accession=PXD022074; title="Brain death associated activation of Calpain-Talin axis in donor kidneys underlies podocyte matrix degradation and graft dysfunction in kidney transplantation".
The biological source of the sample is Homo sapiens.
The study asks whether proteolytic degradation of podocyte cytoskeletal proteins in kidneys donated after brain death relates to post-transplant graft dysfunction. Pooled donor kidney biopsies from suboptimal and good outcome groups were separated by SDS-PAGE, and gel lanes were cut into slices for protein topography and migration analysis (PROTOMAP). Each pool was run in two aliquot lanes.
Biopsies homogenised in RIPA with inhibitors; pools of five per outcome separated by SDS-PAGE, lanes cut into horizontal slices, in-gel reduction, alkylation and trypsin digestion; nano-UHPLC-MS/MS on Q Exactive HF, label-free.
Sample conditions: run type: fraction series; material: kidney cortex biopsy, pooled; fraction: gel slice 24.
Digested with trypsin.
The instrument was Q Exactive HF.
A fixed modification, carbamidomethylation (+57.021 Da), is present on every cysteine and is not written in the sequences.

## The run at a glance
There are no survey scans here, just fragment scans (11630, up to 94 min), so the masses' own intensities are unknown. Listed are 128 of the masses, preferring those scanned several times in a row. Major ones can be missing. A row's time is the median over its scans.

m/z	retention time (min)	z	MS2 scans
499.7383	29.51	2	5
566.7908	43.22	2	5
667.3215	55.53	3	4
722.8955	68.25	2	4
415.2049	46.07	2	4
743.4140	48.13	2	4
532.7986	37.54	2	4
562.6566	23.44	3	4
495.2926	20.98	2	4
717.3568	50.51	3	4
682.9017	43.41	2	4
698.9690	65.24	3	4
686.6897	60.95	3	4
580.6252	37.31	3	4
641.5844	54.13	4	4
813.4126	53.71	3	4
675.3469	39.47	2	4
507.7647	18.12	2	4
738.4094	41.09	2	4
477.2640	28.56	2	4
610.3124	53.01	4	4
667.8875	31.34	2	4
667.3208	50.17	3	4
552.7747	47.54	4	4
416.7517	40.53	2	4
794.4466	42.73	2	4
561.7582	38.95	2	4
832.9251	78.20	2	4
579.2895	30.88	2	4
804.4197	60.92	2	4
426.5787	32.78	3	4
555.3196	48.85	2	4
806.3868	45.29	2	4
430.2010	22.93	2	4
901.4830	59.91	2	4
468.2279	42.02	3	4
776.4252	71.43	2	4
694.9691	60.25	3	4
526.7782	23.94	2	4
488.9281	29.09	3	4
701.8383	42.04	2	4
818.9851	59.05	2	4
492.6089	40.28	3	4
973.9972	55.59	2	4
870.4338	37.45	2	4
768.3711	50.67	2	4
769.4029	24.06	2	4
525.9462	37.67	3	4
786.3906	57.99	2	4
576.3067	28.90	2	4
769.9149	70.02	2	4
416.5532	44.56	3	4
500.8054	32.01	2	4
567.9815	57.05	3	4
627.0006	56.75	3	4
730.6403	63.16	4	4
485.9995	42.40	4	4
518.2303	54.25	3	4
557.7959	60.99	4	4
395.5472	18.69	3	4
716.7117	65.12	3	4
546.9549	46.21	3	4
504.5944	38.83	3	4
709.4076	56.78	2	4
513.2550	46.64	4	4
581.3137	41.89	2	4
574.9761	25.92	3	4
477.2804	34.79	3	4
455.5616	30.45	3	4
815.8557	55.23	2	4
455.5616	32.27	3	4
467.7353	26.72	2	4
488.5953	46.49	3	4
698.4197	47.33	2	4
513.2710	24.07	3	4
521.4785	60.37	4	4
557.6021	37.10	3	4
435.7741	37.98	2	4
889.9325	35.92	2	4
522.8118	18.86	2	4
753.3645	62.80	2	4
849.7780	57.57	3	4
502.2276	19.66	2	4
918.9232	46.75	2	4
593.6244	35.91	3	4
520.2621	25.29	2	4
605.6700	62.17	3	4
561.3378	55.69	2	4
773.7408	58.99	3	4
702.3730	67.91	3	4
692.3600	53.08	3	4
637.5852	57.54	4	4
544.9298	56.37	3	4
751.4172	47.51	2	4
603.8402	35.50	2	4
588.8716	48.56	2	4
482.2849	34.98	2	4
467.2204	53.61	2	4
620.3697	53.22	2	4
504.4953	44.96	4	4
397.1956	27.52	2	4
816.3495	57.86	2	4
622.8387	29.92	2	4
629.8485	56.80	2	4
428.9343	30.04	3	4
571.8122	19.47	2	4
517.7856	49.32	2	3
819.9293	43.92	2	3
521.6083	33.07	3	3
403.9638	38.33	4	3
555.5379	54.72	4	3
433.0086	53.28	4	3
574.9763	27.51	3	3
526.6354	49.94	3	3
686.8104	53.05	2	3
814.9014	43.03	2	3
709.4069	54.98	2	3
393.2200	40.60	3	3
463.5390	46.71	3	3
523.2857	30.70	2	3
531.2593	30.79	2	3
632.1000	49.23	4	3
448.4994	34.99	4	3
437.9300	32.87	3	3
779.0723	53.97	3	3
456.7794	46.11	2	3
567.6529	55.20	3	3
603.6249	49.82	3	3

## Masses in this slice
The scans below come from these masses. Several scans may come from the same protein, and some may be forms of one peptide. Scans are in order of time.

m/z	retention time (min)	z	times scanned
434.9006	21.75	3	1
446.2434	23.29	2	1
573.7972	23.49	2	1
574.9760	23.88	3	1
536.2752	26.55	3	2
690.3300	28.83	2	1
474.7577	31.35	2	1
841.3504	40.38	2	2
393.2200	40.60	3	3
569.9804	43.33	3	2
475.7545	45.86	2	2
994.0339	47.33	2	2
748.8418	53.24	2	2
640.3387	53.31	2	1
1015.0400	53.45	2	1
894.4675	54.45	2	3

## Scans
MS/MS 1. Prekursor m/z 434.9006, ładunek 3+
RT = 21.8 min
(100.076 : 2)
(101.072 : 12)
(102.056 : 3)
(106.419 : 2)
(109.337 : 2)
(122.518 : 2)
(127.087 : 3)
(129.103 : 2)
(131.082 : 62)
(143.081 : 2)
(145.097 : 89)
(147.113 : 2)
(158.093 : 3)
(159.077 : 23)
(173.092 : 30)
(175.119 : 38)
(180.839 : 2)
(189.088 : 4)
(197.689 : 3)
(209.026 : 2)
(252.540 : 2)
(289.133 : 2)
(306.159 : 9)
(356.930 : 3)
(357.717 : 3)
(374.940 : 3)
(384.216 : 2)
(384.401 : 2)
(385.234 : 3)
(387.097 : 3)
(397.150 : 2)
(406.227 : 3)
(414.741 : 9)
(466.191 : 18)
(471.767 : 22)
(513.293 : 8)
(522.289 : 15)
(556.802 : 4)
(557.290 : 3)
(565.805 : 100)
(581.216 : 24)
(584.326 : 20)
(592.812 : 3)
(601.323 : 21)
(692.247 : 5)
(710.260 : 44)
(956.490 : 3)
What each peak is:
y1 +R: 175.119
y7 2+: 414.741
y8 2+ +N: 471.767
y9 2+ +T: 522.289
y10 2+ +S: 565.805
y11 2+ +A: 601.323
b2 +TA: 173.092
y1-NH3: 158.093
y3-NH3: 385.234
y4-NH3: 513.293
y5-NH3: 584.326
y7-NH3 2+: 406.227
y10-H2O 2+: 556.802
y10-NH3 2+: 557.290
y11-NH3 2+: 592.812
a2: 145.097
int AS-CO: 131.082
int AS: 159.077
int ST: 189.088
imm Q: 101.072
Sequences that fit:
#1 TASTNNIAQARR - secure
Source protein: Guanine nucleotide-binding protein G(I)/G(S)/G(O) subunit gamma-12 (GNG12, Q9UBI6)

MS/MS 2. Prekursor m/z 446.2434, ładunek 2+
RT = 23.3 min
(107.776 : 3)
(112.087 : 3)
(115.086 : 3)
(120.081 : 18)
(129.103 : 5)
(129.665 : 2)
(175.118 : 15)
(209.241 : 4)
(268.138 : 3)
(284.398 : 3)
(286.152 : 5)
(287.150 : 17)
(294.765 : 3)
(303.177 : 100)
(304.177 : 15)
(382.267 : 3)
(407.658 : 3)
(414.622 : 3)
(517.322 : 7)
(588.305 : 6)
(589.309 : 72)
What each peak is:
y1 +R: 175.118
y2 +Q: 303.177
y5 +VAD: 588.305
b2 +FR: 304.177
b5 +VAD: 589.309
y2-NH3: 286.152
b2-NH3: 287.150
imm R-NH3: 112.087
imm F: 120.081
Sequences that fit:
#1 FRVADQR - probable
Source protein: Cytochrome c oxidase subunit 6C (COX6C, P09669)

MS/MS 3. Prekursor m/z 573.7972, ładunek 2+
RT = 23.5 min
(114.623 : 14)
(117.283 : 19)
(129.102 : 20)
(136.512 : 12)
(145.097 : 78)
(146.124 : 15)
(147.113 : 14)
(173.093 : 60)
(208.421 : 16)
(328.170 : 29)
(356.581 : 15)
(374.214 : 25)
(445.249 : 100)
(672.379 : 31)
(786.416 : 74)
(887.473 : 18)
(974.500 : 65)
What each peak is:
y3 +QAR: 374.214
y4 +A: 445.249
y6 +NI: 672.379
y7 +N: 786.416
y8 +T: 887.473
y9 +S: 974.500
b2 +TA: 173.093
a2: 145.097
Sequences that fit:
#1 TASTNNIAQAR - secure
Source protein: Guanine nucleotide-binding protein G(I)/G(S)/G(O) subunit gamma-12 (GNG12, Q9UBI6)

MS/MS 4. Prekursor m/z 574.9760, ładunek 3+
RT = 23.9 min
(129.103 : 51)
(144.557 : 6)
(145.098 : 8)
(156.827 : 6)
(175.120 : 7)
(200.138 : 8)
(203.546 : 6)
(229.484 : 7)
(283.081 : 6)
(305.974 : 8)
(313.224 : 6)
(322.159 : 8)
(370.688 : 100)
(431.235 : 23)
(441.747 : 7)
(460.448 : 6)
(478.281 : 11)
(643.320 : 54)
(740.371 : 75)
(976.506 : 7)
What each peak is:
y1 +R: 175.120
y3 +QQ: 431.235
y5 +PD: 643.320
y5 2+: 322.159
y6 +P: 740.371
y6 2+: 370.688
b2 +AK: 200.138
b3 +I: 313.224
Sequences that fit:
#1 AKIQDKEGIPPDQQR - probable
Source protein: Ubiquitin-ribosomal protein eS31 fusion protein (RPS27A, P62979) (or a close relative)

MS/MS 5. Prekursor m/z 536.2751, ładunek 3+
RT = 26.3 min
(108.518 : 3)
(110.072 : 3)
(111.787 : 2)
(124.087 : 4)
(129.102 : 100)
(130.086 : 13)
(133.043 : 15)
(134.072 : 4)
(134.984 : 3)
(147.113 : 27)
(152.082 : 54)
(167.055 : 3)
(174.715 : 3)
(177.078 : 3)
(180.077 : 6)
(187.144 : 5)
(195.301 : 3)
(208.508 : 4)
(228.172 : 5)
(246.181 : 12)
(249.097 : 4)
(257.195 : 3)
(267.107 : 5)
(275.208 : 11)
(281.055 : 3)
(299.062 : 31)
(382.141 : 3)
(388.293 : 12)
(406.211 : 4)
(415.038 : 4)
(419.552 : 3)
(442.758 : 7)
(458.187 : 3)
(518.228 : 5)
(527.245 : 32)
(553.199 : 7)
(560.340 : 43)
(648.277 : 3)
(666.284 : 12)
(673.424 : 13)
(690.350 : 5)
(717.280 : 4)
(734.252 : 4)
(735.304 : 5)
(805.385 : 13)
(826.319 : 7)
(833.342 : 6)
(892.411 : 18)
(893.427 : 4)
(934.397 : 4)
What each peak is:
y1 +K: 147.113
y2 +K: 275.208
y3 +L: 388.293
y5 +GD: 560.340
y6 +I: 673.424
b2 +VK: 228.172
b7: 833.342
b8 +T: 934.397
y1-H2O: 129.102
y1-NH3: 130.086
imm C(cam): 133.043
Sequences that fit:
#1 VKCNTDDTIGDLKK - secure
Source protein: Ubiquitin-like protein 5 (UBL5, Q9BZL1)

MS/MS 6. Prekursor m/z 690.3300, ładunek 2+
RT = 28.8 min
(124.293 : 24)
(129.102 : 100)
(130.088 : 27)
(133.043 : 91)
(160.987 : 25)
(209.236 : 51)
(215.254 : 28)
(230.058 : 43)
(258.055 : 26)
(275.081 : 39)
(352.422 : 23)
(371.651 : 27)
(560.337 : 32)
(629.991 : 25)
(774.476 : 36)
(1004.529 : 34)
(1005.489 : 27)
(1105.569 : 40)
What each peak is:
y5: 560.337
y7 +TI: 774.476
y9 +DD: 1004.529
y10 +T: 1105.569
b2 +CN: 275.081
y1-H2O: 129.102
y1-NH3: 130.088
b2-NH3: 258.055
a1: 133.043
Sequences that fit:
#1 CNTDDTIGDLKK - probable
Source protein: Ubiquitin-like protein 5 (UBL5, Q9BZL1)

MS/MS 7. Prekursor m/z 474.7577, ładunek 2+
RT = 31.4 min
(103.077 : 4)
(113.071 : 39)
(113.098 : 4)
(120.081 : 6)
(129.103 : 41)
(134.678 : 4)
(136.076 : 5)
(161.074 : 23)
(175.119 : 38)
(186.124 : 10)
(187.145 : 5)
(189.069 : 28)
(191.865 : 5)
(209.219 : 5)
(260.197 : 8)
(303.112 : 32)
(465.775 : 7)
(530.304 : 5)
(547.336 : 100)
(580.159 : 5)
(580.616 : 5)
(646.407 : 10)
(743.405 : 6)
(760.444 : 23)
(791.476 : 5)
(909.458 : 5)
What each peak is:
y1 +R: 175.119
y4 +PFK: 547.336
y5 +V: 646.407
y6 +N: 760.444
b2 +GM: 189.069
b3 +N: 303.112
y4-NH3: 530.304
a2: 161.074
imm F: 120.081
Sequences that fit:
#1 GMNVPFKR - secure
Source protein: Ragulator complex protein LAMTOR4 (LAMTOR4, Q0VGL1)

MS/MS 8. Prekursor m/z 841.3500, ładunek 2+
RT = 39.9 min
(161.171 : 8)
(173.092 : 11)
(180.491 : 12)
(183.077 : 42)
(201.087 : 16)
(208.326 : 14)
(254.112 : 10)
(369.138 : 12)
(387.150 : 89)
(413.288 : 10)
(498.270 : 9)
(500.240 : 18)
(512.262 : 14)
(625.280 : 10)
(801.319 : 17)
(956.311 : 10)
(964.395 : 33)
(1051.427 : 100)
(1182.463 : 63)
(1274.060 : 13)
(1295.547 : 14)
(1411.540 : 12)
What each peak is:
y4: 512.262
y6 +CE: 801.319
y7 +Y: 964.395
y8 +S: 1051.427
y9 +M: 1182.463
y10 +L: 1295.547
b2 +[Acetyl]-AS: 201.087
b4 +AD: 387.150
b5 +L: 500.240
b2-H2O: 183.077
b3-H2O: 254.112
b4-H2O: 369.138
a2: 173.092
Sequences that fit:
#1 [Acetyl]-ASADLMSYCEEHAR - probable
Source protein: Guanine nucleotide-binding protein G(I)/G(S)/G(O) subunit gamma-12 (GNG12, Q9UBI6)

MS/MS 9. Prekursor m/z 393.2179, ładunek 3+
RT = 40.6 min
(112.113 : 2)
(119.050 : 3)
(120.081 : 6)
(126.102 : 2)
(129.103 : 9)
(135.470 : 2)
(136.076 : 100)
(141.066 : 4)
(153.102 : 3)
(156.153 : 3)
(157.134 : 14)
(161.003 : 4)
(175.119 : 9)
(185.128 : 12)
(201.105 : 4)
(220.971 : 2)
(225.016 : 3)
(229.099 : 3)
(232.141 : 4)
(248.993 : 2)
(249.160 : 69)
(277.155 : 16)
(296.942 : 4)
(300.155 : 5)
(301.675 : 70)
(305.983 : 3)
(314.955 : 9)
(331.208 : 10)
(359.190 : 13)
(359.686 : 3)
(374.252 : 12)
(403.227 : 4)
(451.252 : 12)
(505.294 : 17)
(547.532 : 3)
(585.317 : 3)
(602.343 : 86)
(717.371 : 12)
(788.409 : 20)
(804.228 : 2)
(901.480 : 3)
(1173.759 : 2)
What each peak is:
y1 +R: 175.119
y3 +KA: 374.252
y4 +M: 505.294
y5 +P: 602.343
y5 2+: 301.675
y6 +D: 717.371
y6 2+: 359.190
y7 +A: 788.409
y8 2+ +L: 451.252
b2 +LY: 277.155
y5-NH3: 585.317
a2: 249.160
int LA-CO: 157.134
int LA: 185.128
int PM-CO: 201.105
int PM: 229.099
int LAD: 300.155
imm Y: 136.076
Sequences that fit:
#1 LYLADPMKAR - secure
Source protein: Signal recognition particle 9 kDa protein (SRP9, P49458)

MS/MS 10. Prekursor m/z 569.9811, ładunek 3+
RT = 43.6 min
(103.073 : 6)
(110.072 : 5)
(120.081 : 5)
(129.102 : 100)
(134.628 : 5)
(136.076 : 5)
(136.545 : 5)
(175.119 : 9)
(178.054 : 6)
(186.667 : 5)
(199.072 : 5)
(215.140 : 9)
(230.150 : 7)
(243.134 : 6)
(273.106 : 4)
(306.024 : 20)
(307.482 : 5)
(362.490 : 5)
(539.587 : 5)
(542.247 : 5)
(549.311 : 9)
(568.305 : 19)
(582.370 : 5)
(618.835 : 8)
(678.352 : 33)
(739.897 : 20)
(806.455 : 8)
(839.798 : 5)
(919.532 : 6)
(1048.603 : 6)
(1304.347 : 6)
What each peak is:
y1 +R: 175.119
y4 +NFI: 549.311
y5 +E: 678.352
y6 +K: 806.455
y7 +L: 919.532
y9 2+ +SE: 568.305
y10 2+ +T: 618.835
y12 2+ +EL: 739.897
b2 +TK: 230.150
imm F: 120.081
Sequences that fit:
#1 TKELTSELKENFIR - secure
Source protein: Neutrophil gelatinase-associated lipocalin (LCN2, P80188)

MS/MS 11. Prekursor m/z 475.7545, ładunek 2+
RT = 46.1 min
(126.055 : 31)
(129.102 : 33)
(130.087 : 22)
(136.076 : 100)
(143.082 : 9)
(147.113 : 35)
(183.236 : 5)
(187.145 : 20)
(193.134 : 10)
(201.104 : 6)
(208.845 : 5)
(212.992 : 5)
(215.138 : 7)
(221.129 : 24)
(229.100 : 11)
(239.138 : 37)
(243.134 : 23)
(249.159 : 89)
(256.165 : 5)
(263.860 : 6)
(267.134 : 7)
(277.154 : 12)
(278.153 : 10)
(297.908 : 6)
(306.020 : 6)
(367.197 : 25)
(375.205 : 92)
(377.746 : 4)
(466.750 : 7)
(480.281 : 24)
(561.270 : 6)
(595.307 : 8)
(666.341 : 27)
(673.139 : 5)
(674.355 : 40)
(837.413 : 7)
Against scan 9, this peptide measures about 227.14 Da lighter. The peaks in common include that scan's b2. Moved by the same mass: that scan's y3 to 147.113 (y1 here), y4 to 278.153 (y2 here), y5 to 375.205 (y3 here), y7 to 561.270 (y5 here).
What each peak is:
y1 +K: 147.113
y2 +M: 278.153
y3 +P: 375.205
y5 +AD: 561.270
y6 +L: 674.355
y7 +Y: 837.413
b2 +LY: 277.154
y1-H2O: 129.102
y1-NH3: 130.087
a2: 249.159
prec-H2O 2+: 466.750
int PM-CO: 201.104
int PM: 229.100
imm Y: 136.076
Sequences that fit:
#1 LYLADPMK - secure
Source protein: Signal recognition particle 9 kDa protein (SRP9, P49458)

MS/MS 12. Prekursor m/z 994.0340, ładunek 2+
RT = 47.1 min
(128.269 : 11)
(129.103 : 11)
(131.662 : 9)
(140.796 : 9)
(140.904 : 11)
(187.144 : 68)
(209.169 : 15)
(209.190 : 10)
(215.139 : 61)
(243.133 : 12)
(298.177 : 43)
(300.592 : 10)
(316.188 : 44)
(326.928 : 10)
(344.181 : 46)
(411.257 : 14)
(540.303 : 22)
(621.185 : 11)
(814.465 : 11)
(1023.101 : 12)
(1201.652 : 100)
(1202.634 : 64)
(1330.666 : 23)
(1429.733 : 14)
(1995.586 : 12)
What each peak is:
y11: 1201.652
y12 +E: 1330.666
y13 +V: 1429.733
b2 +TI: 215.139
b3 +T: 316.188
y1-H2O: 129.103
b3-H2O: 298.177
b4-H2O: 411.257
b5-H2O: 540.303
a2: 187.144
int LE: 243.133
int TLE: 344.181
Sequences that fit:
#1 TITLEVEPSDTIENVKAK - probable
Source protein: Ubiquitin-ribosomal protein eS31 fusion protein (RPS27A, P62979) (or a close relative)

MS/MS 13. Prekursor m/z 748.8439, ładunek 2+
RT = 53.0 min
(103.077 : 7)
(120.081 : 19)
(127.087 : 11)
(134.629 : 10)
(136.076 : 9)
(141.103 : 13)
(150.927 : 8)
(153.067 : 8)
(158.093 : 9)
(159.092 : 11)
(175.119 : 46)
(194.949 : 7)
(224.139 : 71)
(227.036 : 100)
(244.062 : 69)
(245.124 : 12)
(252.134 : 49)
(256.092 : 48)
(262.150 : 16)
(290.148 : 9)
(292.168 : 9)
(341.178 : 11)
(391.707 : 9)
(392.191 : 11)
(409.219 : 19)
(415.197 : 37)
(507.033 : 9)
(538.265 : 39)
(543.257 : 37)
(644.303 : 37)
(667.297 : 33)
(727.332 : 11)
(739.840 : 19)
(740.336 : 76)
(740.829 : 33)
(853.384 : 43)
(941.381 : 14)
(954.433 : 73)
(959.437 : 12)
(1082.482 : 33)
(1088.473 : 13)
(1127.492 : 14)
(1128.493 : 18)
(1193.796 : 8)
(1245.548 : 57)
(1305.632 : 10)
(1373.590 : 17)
What each peak is:
y1 +R: 175.119
y2 +S: 262.150
y3 +F: 409.219
y4 +E: 538.265
y5 +E: 667.297
y6 +W: 853.384
y7 +T: 954.433
y8 +Q: 1082.482
y9 +Y: 1245.548
y10 +Q: 1373.590
b2 +[Delta:H(2)C(2)]-PQ: 252.134
b3 +Y: 415.197
b4 +Q: 543.257
b5 +T: 644.303
b7 +WE: 959.437
b8 +E: 1088.473
y1-NH3: 158.093
y2-NH3: 245.124
y3-NH3: 392.191
a2: 224.139
prec-H2O 2+: 739.840
prec-NH3 2+: 740.336
imm F: 120.081
imm Y: 136.076
imm W: 159.092
Sequences that fit:
#1 [Delta:H(2)C(2)]-PQYQTWEEFSR - probable
Source protein: Signal recognition particle 9 kDa protein (SRP9, P49458)

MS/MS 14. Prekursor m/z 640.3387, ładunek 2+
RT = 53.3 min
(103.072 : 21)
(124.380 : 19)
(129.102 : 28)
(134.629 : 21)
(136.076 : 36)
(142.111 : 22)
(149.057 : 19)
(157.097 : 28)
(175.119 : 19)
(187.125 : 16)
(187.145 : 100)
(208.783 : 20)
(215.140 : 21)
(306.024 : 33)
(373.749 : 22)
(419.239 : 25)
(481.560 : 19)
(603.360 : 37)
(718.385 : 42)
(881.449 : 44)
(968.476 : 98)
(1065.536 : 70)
What each peak is:
y1 +R: 175.119
y3 +PF: 419.239
y5 +LA: 603.360
y6 +D: 718.385
y7 +Y: 881.449
y8 +S: 968.476
y9 +P: 1065.536
b2 +LT: 215.140
a2: 187.145
imm Y: 136.076
Sequences that fit:
#1 LTPSYDLAPFR - secure
Source protein: Peroxisomal sarcosine oxidase (PIPOX, Q9P0Z9)

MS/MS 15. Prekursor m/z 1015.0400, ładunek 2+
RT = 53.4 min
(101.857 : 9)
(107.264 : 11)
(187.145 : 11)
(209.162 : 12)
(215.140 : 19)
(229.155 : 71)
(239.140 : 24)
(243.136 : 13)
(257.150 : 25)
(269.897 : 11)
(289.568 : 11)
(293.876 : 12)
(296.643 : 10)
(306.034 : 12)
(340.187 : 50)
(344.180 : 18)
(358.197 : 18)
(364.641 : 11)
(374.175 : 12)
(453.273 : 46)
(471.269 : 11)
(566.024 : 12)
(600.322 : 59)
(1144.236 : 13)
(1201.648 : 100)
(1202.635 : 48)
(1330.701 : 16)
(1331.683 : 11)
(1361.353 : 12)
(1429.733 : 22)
What each peak is:
y11: 1201.648
y12 +E: 1330.701
y13 +V: 1429.733
b2 +[Acetyl]-TI: 257.150
b3 +T: 358.197
b5 +LE: 600.322
b2-H2O: 239.140
b3-H2O: 340.187
b4-H2O: 453.273
a2: 229.155
int IT-CO: 187.145
int IT: 215.140
int LE: 243.136
int TLE: 344.180
Sequences that fit:
#1 [Acetyl]-TITLEVEPSDTIENVKAK - uncertain
Source protein: Ubiquitin-ribosomal protein eS31 fusion protein (RPS27A, P62979) (or a close relative), if the peptide is right

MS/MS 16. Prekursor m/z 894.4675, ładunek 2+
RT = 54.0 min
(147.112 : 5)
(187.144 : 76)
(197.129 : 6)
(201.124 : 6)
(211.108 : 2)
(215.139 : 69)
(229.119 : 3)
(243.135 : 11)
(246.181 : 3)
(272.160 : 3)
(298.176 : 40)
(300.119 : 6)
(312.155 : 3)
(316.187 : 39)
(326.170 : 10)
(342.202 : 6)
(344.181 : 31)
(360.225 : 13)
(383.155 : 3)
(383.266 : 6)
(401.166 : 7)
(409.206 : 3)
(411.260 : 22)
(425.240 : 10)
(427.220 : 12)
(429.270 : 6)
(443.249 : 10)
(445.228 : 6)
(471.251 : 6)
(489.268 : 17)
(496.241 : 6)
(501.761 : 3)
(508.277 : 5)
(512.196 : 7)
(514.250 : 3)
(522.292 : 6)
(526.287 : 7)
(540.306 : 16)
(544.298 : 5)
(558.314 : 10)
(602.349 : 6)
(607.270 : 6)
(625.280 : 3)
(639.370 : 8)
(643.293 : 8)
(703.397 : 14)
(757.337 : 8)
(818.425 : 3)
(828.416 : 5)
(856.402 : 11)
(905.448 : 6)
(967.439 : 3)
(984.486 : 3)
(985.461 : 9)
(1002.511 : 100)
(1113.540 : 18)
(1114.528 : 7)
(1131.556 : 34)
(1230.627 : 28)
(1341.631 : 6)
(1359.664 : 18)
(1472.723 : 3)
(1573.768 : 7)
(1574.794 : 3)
Against scan 12, this peptide measures about 199.13 Da lighter. Recurring here: that scan's b2 and b3. Shifted by that mass: that scan's y11 to 1002.511 (y9 here), y12 to 1131.556 (y10 here), y13 to 1230.627 (y11 here).
What each peak is:
y1 +K: 147.112
y2 +V: 246.181
y3 +N: 360.225
y4 +E: 489.268
y5 +I: 602.349
y6 +T: 703.397
y7 +D: 818.425
y8 +S: 905.448
y9 +P: 1002.511
y9 2+: 501.761
y10 +E: 1131.556
y11 +V: 1230.627
y12 +E: 1359.664
b2 +TI: 215.139
b3 +T: 316.187
b4 +L: 429.270
b5 +E: 558.314
y4-H2O: 471.251
y9-H2O: 984.486
y10-H2O: 1113.540
y10-NH3: 1114.528
y12-H2O: 1341.631
b2-H2O: 197.129
b3-H2O: 298.176
b4-H2O: 411.260
b5-H2O: 540.306
b6-H2O: 639.370
a2: 187.144
int EV-CO: 201.124
int EV-H2O: 211.108
int EV: 229.119
int LE: 243.135
int PSD: 300.119
int VEP: 326.170
int LEV: 342.202
int TLE: 344.181
int PSDT: 401.166
int TLEV: 443.249
int PSDTI: 514.250
int PSDTIE: 643.293
Sequences that fit:
#1 TITLEVEPSDTIENVK - secure
Source protein: Ubiquitin-ribosomal protein eS31 fusion protein (RPS27A, P62979) (or a close relative)

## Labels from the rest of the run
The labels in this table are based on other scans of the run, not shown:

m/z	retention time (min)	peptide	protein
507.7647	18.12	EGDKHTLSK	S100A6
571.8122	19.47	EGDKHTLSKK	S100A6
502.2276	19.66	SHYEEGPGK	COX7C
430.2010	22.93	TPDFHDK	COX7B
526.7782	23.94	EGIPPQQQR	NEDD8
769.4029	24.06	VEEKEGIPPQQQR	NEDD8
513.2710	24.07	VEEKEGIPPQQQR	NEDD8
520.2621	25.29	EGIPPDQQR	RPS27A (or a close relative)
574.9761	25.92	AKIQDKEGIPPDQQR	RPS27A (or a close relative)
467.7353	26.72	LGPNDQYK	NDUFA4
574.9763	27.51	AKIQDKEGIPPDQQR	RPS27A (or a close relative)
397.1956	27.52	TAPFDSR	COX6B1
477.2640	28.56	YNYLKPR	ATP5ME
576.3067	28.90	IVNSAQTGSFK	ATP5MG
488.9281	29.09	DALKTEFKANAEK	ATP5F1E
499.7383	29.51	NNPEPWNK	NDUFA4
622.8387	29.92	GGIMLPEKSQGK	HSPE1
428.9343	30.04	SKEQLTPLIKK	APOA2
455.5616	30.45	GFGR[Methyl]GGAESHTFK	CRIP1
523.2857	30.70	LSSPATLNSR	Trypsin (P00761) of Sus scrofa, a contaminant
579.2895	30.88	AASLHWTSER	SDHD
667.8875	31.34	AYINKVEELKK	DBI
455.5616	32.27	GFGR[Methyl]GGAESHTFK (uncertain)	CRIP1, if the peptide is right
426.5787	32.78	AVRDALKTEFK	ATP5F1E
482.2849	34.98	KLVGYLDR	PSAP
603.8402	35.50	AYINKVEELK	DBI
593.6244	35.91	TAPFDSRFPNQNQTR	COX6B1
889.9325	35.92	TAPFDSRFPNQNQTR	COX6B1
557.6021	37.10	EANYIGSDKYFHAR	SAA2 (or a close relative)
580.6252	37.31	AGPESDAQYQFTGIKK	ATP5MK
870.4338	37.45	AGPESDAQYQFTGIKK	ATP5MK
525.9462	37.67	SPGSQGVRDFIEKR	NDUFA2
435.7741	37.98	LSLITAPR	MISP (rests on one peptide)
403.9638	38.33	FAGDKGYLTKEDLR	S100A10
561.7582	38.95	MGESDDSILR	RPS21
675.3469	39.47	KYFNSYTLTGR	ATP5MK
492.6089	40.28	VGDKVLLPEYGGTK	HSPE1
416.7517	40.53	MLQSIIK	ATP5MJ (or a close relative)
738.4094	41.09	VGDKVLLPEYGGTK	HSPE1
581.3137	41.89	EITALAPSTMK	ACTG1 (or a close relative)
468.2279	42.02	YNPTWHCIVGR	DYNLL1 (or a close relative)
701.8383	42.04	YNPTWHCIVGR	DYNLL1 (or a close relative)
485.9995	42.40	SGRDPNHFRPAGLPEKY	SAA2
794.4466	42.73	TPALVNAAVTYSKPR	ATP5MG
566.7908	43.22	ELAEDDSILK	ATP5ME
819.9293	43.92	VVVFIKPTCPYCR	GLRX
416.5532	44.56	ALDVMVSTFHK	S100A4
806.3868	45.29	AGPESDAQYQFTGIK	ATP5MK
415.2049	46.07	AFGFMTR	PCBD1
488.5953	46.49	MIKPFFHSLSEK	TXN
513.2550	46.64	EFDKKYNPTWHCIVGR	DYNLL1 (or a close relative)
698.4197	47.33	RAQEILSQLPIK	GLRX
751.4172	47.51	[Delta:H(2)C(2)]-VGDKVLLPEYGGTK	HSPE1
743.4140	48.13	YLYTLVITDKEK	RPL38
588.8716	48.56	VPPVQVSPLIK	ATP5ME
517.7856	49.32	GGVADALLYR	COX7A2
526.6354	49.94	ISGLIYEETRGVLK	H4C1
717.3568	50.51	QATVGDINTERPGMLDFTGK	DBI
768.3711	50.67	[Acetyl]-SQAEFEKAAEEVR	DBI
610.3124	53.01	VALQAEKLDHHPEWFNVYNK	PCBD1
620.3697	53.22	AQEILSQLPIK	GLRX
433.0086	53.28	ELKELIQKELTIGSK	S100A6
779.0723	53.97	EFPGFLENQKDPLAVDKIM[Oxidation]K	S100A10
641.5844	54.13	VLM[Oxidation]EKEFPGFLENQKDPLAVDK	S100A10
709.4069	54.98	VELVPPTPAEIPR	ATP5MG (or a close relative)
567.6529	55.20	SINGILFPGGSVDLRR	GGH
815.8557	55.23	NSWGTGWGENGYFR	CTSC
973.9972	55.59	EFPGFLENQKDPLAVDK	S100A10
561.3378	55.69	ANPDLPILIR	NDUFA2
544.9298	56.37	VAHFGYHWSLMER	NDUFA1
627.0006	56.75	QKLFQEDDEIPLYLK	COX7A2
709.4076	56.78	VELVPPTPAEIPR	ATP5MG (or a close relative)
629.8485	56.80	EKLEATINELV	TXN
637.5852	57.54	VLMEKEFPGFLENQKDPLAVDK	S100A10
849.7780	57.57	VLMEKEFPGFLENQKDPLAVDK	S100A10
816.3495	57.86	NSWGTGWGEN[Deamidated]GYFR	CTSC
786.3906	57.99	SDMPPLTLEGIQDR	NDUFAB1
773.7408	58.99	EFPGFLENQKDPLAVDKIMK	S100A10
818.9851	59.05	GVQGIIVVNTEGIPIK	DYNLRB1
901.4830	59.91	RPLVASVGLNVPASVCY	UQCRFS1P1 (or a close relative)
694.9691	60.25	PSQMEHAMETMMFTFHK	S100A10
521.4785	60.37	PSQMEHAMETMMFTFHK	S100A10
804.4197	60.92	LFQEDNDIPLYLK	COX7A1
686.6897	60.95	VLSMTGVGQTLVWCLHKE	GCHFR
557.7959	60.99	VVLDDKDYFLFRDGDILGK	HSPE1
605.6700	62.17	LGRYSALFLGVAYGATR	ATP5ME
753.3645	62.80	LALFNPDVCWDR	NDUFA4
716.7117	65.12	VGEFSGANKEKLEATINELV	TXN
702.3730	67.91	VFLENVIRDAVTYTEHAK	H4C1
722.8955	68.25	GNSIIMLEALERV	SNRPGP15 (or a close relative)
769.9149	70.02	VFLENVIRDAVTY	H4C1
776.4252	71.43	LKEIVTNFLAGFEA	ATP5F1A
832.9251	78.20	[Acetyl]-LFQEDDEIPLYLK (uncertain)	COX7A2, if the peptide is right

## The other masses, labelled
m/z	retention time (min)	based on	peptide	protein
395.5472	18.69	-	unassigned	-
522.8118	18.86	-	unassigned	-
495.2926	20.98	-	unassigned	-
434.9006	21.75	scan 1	TASTNNIAQARR	GNG12
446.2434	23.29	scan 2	FRVADQR	COX6C
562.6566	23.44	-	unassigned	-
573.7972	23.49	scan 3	TASTNNIAQAR	GNG12
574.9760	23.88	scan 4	AKIQDKEGIPPDQQR	RPS27A (or a close relative)
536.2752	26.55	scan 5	VKCNTDDTIGDLKK	UBL5
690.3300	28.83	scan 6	CNTDDTIGDLKK	UBL5
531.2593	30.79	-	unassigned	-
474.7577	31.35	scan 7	GMNVPFKR	LAMTOR4
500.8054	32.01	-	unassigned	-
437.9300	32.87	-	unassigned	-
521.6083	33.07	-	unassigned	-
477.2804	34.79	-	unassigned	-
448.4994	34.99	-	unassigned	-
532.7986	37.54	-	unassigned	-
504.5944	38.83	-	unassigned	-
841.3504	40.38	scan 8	[Acetyl]-ASADLMSYCEEHAR	GNG12
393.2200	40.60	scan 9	LYLADPMKAR	SRP9
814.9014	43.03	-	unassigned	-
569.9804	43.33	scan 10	TKELTSELKENFIR	LCN2
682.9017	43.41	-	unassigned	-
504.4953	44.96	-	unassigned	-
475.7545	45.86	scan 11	LYLADPMK	SRP9
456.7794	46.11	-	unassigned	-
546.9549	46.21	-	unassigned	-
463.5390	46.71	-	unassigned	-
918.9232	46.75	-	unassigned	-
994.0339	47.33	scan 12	TITLEVEPSDTIENVKAK	RPS27A (or a close relative)
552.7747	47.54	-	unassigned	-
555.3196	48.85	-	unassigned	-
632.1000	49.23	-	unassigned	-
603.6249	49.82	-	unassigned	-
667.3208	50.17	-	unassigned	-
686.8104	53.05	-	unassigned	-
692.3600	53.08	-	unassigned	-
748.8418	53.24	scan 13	[Delta:H(2)C(2)]-PQYQTWEEFSR	SRP9
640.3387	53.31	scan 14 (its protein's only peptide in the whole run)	LTPSYDLAPFR	PIPOX (rests on one peptide)
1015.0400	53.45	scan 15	[Acetyl]-TITLEVEPSDTIENVKAK (only a guess)	RPS27A (or a close relative), if the peptide is right
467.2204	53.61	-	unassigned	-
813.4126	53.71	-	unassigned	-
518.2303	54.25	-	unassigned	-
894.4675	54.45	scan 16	TITLEVEPSDTIENVK	RPS27A (or a close relative)
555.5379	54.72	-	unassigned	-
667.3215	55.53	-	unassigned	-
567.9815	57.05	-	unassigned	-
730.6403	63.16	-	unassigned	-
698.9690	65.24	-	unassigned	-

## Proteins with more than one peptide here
- Scans 1, 3 and 8: 3 peptides of Guanine nucleotide-binding protein G(I)/G(S)/G(O) subunit gamma-12 (GNG12, Q9UBI6). These scans cover residues 5-16 and 35-48 of its 72 residues.
- Scans 4, 12 and 16: 3 peptides of Ubiquitin-ribosomal protein eS31 fusion protein (RPS27A, P62979). These scans cover residues 12-42 of its 156 residues. Each could also come from a close relative. Scan 15 may belong here too.
- Scans 5 and 6: 2 peptides of Ubiquitin-like protein 5 (UBL5, Q9BZL1). These scans cover residues 16-29 of its 73 residues.
- Scans 9, 11 and 13: 3 peptides of Signal recognition particle 9 kDa protein (SRP9, P49458). These scans cover residues 2-12 and 17-26 of its 86 residues.